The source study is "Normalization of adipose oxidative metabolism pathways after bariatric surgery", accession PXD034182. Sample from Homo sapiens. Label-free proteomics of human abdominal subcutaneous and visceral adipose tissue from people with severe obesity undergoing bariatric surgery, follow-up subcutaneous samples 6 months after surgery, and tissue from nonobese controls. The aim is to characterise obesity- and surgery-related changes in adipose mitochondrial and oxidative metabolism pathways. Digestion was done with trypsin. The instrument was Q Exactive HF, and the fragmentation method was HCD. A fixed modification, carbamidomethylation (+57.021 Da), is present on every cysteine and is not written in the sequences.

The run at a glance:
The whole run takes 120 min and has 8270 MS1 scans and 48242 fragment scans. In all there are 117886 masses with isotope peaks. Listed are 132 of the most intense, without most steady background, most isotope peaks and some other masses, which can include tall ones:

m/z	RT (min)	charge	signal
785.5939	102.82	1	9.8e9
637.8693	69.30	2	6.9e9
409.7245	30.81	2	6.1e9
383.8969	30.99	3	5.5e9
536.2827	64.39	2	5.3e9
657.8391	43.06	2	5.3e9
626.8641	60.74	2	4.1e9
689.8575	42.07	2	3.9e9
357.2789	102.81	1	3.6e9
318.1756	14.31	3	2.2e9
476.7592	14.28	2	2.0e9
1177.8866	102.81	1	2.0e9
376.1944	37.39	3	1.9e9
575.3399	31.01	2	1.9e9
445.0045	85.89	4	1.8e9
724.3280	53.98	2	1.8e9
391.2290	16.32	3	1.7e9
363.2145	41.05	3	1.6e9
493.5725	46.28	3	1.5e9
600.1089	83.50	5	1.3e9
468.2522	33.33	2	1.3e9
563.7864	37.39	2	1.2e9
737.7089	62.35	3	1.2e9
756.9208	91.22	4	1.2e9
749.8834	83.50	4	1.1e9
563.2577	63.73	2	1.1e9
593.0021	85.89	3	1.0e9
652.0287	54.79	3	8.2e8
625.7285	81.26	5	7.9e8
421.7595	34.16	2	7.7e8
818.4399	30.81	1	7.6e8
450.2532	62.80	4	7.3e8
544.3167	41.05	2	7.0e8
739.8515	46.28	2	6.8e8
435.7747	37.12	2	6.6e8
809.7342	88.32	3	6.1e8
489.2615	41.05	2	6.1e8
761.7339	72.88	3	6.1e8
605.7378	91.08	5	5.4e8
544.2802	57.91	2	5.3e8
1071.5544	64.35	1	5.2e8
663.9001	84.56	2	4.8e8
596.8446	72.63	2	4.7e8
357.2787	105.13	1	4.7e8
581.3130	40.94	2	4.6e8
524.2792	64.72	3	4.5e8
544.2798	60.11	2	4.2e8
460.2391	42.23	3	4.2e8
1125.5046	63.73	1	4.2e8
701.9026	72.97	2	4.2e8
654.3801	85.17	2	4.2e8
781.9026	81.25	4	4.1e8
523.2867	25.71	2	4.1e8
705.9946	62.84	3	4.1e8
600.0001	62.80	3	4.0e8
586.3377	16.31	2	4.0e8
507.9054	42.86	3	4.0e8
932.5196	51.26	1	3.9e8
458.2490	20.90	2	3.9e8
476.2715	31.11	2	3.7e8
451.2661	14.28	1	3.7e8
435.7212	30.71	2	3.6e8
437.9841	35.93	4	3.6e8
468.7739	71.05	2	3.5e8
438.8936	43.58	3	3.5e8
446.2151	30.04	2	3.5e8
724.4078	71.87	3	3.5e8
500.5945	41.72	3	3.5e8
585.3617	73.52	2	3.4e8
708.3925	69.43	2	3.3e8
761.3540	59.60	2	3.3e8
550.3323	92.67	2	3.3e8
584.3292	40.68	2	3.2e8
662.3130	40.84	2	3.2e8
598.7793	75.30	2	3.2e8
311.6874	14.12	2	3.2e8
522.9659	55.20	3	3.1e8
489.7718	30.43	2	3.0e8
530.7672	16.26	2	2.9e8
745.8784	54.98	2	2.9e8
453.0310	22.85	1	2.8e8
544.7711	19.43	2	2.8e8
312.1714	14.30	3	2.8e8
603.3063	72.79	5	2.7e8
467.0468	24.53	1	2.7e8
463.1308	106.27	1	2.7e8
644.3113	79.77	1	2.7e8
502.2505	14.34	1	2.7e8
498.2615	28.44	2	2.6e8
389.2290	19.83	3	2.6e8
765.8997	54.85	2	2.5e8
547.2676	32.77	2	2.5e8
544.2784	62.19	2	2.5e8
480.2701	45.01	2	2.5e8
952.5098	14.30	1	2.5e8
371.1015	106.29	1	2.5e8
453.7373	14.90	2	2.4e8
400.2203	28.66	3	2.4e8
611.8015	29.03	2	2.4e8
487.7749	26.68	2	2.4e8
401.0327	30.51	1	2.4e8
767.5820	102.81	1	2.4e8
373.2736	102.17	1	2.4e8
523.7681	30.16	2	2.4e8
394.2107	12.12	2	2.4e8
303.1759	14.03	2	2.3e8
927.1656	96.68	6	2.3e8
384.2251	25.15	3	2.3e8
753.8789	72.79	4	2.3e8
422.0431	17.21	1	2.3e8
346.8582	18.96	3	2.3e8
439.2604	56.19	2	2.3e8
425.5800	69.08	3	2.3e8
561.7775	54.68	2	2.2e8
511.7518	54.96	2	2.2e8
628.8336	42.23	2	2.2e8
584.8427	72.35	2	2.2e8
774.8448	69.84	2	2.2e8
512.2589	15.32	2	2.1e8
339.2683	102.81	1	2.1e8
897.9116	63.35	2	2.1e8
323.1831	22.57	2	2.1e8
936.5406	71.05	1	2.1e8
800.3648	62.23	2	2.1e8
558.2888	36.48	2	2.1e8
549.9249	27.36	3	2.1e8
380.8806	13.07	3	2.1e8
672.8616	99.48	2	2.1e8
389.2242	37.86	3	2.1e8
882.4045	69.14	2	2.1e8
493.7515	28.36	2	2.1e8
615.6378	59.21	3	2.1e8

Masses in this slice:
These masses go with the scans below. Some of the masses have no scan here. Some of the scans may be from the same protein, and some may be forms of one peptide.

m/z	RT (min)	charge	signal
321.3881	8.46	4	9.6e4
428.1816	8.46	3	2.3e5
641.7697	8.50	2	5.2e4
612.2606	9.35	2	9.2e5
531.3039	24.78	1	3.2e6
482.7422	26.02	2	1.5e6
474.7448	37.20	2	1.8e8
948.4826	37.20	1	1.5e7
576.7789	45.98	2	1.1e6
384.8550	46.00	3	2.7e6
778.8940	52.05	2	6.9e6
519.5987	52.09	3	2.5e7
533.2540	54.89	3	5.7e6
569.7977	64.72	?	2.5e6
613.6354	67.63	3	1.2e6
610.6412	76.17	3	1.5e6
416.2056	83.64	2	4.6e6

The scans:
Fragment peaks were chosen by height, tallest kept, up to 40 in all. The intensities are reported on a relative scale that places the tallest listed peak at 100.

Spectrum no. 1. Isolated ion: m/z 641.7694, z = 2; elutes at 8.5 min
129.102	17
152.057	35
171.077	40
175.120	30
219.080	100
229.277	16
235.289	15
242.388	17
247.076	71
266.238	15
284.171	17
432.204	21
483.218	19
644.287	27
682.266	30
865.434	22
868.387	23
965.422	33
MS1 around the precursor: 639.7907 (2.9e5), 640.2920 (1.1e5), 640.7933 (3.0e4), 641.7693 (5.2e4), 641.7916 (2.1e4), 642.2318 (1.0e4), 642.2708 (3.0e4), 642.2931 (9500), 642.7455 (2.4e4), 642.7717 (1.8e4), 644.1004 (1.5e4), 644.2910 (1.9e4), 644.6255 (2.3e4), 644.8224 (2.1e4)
Peak assignments: y2+ at 284.171, y5+ at 644.287, y7+ at 868.387, y8+ at 965.422, y8++ at 483.218, b2+ at 247.076, y1-H2O+ at 129.102, a2+ at 219.080, int PSHCAE at 682.266
Ranking:
1) DMAPSHCAEHK, probability 0.99
Protein: GDH/6PGL endoplasmic bifunctional protein (H6PD, O95479)

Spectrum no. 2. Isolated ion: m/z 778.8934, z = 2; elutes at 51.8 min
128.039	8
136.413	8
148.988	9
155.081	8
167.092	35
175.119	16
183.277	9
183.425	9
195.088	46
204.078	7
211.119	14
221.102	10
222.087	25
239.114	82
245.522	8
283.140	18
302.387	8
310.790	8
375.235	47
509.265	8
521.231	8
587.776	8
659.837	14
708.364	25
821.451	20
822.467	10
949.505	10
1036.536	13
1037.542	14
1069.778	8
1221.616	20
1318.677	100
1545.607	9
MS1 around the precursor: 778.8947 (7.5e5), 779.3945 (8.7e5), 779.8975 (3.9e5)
Peak assignments: y1+ at 175.119, y3+ at 375.235, y6+ at 708.364, y7+ at 821.451, y8+ at 949.505, y9+ at 1036.536, y11+ at 1221.616, y12+ at 1318.677, y12++ at 659.837, b2+ at 239.114, b2-H2O+ at 221.102, a2+ at 211.119, int PG at 155.081, int PGQ at 283.140, y9+ M+1 at 1037.542
Ranking:
1) THPGQSQLFADLSR, probability 0.99
Protein: Amine oxidase [copper-containing] 3 (AOC3, Q16853)

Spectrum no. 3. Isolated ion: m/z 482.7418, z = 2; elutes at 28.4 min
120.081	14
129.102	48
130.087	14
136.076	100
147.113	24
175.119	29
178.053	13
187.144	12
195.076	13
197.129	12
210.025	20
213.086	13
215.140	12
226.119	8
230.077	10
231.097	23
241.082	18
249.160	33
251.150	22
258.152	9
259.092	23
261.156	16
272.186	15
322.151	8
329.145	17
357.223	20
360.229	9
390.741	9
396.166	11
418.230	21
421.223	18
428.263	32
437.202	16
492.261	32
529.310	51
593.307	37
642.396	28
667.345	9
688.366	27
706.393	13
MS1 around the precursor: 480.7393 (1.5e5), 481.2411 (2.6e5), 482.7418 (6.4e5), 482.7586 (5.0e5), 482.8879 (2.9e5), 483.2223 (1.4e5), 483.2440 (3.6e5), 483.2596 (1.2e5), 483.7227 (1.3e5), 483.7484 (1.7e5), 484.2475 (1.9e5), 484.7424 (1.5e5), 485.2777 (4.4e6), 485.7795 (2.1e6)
Peak assignments: y1+ at 175.119, y2+ at 322.151, y3+ at 421.223, y4+ at 492.261, y5+ at 593.307, y6+ at 706.393, b2+ at 259.092, y3-CH4SO+ at 357.223, y4-CH4SO+ at 428.263, y5-CH4SO+ at 529.310, y6-CH4SO+ at 642.396, b2-H2O+ at 241.082, a2+ at 231.097
Ranking:
1) EELTAVM[Oxidation]R, probability 0.99
Protein: Amine oxidase [copper-containing] 3 (AOC3, Q16853) (or a close relative)

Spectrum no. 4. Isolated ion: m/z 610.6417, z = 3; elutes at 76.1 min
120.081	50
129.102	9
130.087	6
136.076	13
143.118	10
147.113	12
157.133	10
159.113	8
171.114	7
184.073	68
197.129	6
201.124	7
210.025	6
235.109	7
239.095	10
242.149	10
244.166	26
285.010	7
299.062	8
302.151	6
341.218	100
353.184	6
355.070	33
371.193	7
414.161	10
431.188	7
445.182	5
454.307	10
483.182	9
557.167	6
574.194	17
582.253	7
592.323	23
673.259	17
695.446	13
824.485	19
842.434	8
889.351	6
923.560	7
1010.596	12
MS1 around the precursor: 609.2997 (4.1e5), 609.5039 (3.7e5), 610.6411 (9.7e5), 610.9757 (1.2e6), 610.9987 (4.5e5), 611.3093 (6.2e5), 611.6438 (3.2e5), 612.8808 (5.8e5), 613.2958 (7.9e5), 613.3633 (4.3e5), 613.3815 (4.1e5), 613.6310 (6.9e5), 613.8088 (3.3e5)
Peak assignments: y1+ at 147.113, y2+ at 244.166, y3+ at 341.218, y3++ at 171.114, y4+ at 454.307, y6+ at 695.446, y7+ at 824.485, y8+ at 923.560, y9+ at 1010.596, b4+ at 414.161, b5+ at 574.194, b6+ at 673.259, y1-H2O+ at 129.102, y1-NH3+ at 130.087, b5-NH3+ at 557.167, b8-H2O+ at 889.351, int FS at 235.109, int LQ at 242.149, int ELQ-H2O at 353.184, int ELQ at 371.193, imm(F) at 120.081
Ranking:
1) PSDNCVFSVELQLPPK, probability 0.99
Protein: Amine oxidase [copper-containing] 3 (AOC3, Q16853)

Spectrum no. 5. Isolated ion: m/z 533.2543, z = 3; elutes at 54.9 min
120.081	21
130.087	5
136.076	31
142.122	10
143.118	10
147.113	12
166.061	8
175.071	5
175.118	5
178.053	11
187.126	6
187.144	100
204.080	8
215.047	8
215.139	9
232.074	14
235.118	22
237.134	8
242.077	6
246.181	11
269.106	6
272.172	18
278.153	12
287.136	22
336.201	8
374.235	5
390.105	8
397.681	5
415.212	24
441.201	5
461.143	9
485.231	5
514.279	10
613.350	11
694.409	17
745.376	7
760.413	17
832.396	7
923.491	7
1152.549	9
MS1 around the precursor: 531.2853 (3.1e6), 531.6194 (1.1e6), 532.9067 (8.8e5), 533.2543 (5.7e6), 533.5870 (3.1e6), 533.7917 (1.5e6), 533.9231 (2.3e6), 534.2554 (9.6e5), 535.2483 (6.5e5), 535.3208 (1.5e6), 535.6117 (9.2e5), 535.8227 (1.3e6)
Peak assignments: y1+ at 147.113, y2+ at 278.153, y3+ at 415.212, y4+ at 514.279, y5+ at 613.350, y6+ at 760.413, y9+ at 1152.549, b2+ at 215.139, y1-NH3+ at 130.087, a2+ at 187.144, int AC-CO at 204.080, int AC at 232.074, int VH at 237.134, int HM at 269.106, int VVH at 336.201, int CND at 390.105, int ACND at 461.143, imm(F) at 120.081, imm(Y) at 136.076
Ranking:
1) TIACNDYFVVHMK, probability 0.99
Protein: Protein S100-A10 (S100A10, P60903)

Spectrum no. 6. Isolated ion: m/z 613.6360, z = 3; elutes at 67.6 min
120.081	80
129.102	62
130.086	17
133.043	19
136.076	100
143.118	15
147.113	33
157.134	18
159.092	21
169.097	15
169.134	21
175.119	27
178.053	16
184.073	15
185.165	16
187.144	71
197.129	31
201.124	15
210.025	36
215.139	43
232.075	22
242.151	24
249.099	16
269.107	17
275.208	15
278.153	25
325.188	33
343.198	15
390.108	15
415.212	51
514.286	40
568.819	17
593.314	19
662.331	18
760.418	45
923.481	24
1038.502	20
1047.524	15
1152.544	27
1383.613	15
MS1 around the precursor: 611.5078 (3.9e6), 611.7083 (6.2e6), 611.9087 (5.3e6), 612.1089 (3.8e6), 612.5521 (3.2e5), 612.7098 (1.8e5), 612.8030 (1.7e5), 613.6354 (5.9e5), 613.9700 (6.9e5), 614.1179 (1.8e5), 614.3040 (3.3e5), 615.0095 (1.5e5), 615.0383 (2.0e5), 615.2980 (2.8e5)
Against scan 5, this peptide measures about 241.15 Da heavier. Shared peaks include that scan's y1+, y2+, y3+, y4+, y6+ and y9+.
Peak assignments: y1+ at 147.113, y2+ at 278.153, y3+ at 415.212, y4+ at 514.286, y6+ at 760.418, y7+ at 923.481, y8+ at 1038.502, y9+ at 1152.544, y11+ at 1383.613, b3+ at 242.151, b4+ at 343.198, y1-H2O+ at 129.102, y1-NH3+ at 130.086, b4-H2O+ at 325.188, int LT-CO at 187.144, int LT-H2O at 197.129, int LT at 215.139, int AC at 232.075, int HM at 269.107, int CND at 390.108, imm(F) at 120.081, imm(C(cam)) at 133.043, imm(Y) at 136.076
Ranking:
1) AGLTIACNDYFVVHMK, probability 0.99
Protein: Protein S100-A10 (S100A10, P60903)

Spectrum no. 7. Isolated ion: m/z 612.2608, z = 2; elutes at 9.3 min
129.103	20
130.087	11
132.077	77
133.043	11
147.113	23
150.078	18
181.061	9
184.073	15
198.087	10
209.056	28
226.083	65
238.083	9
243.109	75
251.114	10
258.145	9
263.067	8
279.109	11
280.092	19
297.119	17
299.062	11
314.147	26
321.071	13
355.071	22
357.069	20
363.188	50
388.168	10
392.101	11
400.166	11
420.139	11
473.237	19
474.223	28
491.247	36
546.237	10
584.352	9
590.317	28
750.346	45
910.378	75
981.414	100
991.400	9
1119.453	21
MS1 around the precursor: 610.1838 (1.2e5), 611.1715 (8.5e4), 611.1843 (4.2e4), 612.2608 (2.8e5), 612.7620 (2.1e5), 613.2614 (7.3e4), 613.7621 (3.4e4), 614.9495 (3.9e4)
Peak assignments: y1+ at 147.113, y3+ at 363.188, y4+ at 491.247, y5+ at 590.317, y6+ at 750.346, y7+ at 910.378, y8+ at 981.414, b2+ at 243.109, b3+ at 314.147, y1-H2O+ at 129.103, y1-NH3+ at 130.087, y2-H2O+ at 258.145, y4-H2O+ at 473.237, y4-NH3+ at 474.223, y9-H2O++ at 546.237, b2-NH3+ at 226.083, b3-NH3+ at 297.119, int CC at 321.071, int CVQ at 388.168, int CCV at 420.139, imm(C(cam)) at 133.043
Ranking:
1) NQACCVQSEK, probability 0.99
Protein: GDH/6PGL endoplasmic bifunctional protein (H6PD, O95479)

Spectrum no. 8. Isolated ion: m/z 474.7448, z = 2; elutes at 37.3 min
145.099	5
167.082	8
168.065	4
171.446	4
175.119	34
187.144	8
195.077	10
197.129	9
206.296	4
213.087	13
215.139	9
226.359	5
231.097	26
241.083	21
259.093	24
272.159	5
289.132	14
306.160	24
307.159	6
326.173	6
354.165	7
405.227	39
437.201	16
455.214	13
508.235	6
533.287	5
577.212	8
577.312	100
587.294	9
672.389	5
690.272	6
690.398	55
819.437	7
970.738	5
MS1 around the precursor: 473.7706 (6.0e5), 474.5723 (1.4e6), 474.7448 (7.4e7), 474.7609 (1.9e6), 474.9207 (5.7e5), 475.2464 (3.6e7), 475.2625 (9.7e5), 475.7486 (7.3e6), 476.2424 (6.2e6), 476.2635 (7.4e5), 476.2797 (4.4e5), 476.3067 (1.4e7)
Compared with scan 3, this peptide measures about 15.99 Da lighter. The peaks in common include that scan's b2+ and y1+. Shifted by that mass: that scan's y2+ to 306.160, y3+ to 405.227, y5+ to 577.312, y6+ to 690.398.
Peak assignments: y1+ at 175.119, y2+ at 306.160, y3+ at 405.227, y5+ at 577.312, y6+ at 690.398, y7+ at 819.437, b2+ at 259.093, y2-NH3+ at 289.132, y6-H2O+ at 672.389, b2-H2O+ at 241.083, b3-H2O+ at 354.165, b4-H2O+ at 455.214, a2+ at 231.097, int LT-CO at 187.144, int LT-H2O at 197.129, int LT at 215.139, int TAV at 272.159
Ranking:
1) EELTAVMR, probability 0.99
Protein: Amine oxidase [copper-containing] 3 (AOC3, Q16853) (or a close relative)

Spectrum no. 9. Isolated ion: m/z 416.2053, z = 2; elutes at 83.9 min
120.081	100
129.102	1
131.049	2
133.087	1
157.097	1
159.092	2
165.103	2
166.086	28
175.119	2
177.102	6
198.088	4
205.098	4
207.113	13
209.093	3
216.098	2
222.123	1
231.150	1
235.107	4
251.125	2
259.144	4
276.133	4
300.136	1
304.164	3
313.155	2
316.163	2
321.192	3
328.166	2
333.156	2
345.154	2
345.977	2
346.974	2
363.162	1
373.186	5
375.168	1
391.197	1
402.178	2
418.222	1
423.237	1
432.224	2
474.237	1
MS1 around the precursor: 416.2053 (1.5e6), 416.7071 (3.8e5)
Peak assignments: y1+ at 166.086, y2+ at 313.155, b2+ at 157.097, b3+ at 304.164, b4+ at 432.224, a2+ at 129.102, int GF-CO at 177.102, int QS-H2O at 198.088, int GF at 205.098, int SF-CO at 207.113, int QS at 216.098, int SF at 235.107, int FQ at 276.133, int GFQ at 333.156, imm(F) at 120.081
Ranking:
1) VGFQSFF, probability 0.90
Protein: Protein S100-A10 (S100A10, P60903)

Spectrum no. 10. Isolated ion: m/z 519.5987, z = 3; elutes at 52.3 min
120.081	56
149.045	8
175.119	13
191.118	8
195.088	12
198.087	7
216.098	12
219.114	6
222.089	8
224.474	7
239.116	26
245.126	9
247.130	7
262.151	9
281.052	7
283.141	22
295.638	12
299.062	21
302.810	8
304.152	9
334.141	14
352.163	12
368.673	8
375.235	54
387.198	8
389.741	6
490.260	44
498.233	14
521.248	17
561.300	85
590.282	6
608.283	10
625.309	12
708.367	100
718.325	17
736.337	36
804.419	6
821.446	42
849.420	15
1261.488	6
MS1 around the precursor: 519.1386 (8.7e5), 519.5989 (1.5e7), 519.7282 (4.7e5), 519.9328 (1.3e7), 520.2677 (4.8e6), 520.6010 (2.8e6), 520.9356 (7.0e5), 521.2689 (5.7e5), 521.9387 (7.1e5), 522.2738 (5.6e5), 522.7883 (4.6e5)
Same neutral mass as scan 2, in a different charge state. Shared peaks include that scan's b2+, y1+, y3+, y6+ and y7+.
Peak assignments: y1+ at 175.119, y2+ at 262.151, y3+ at 375.235, y4+ at 490.260, y5+ at 561.300, y6+ at 708.367, y7+ at 821.446, b2+ at 239.116, b5+ at 521.248, b6+ at 608.283, b7+ at 736.337, b7++ at 368.673, b8+ at 849.420, y2-NH3+ at 245.126, y7-NH3+ at 804.419, b6-H2O++ at 295.638, b7-H2O+ at 718.325, int FA-CO at 191.118, int QS-H2O at 198.087, int QS at 216.098, int FA at 219.114, int PGQ at 283.141, int FAD at 334.141, int PGQSQ at 498.233, imm(F) at 120.081
Ranking:
1) THPGQSQLFADLSR, probability 0.99
Protein: Amine oxidase [copper-containing] 3 (AOC3, Q16853)

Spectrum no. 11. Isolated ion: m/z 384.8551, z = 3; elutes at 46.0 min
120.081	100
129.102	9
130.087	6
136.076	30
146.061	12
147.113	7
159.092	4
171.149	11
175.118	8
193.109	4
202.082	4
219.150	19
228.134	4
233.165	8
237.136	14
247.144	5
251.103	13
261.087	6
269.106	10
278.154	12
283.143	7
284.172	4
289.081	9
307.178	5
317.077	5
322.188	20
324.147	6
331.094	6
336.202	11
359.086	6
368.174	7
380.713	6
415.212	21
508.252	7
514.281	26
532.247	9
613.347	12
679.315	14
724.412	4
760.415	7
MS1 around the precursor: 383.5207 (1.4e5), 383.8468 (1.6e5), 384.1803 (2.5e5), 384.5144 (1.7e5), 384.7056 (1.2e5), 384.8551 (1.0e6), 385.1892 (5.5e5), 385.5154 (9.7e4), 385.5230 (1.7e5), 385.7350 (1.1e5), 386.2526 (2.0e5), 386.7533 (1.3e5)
Against scan 5, the neutral mass is about 445.20 Da lighter. The peaks in common include scan 5's y1+, y2+, y3+, y4+, y5+ and y6+.
Peak assignments: y1+ at 147.113, y2+ at 278.154, y3+ at 415.212, y4+ at 514.281, y5+ at 613.347, y5++ at 307.178, y6+ at 760.415, y6++ at 380.713, y1-H2O+ at 129.102, y1-NH3+ at 130.087, a2+ at 202.082, int FV-CO at 219.150, int VH at 237.136, int FV at 247.144, int HM at 269.106, int VVH at 336.202, int VHM at 368.174, imm(F) at 120.081, imm(Y) at 136.076
Ranking:
1) NDYFVVHMK, probability 0.99
Protein: Protein S100-A10 (S100A10, P60903)

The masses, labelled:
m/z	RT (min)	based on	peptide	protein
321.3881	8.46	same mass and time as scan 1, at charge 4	DMAPSHCAEHK	H6PD
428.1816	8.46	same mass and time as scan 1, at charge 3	DMAPSHCAEHK	H6PD
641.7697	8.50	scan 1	DMAPSHCAEHK	H6PD
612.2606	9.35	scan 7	NQACCVQSEK	H6PD
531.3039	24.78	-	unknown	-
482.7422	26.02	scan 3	EELTAVM[Oxidation]R	AOC3 (or a close relative)
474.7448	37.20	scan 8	EELTAVMR	AOC3 (or a close relative)
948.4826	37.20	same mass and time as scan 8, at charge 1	EELTAVMR	AOC3 (or a close relative)
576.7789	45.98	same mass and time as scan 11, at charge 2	NDYFVVHMK	S100A10
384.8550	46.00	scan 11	NDYFVVHMK	S100A10
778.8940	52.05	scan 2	THPGQSQLFADLSR	AOC3
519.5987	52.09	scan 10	THPGQSQLFADLSR	AOC3
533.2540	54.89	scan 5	TIACNDYFVVHMK	S100A10
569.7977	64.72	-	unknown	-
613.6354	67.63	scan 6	AGLTIACNDYFVVHMK	S100A10
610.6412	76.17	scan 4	PSDNCVFSVELQLPPK	AOC3
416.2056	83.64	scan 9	VGFQSFF	S100A10

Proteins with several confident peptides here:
- Scans 1 and 7: 2 peptides of GDH/6PGL endoplasmic bifunctional protein (H6PD, O95479). These scans cover residues 89-99 and 375-384 of its 791 residues.
- Scans 2, 3, 4, 8 and 10: 3 peptides of Amine oxidase [copper-containing] 3 (AOC3, Q16853). These scans cover residues 52-73 and 91-106 of its 763 residues. 1 of the peptides could also come from a close relative.
- Scans 5, 6, 9 and 11: 4 peptides of Protein S100-A10 (S100A10, P60903). These scans cover residues 67-73 and 77-92 of its 97 residues.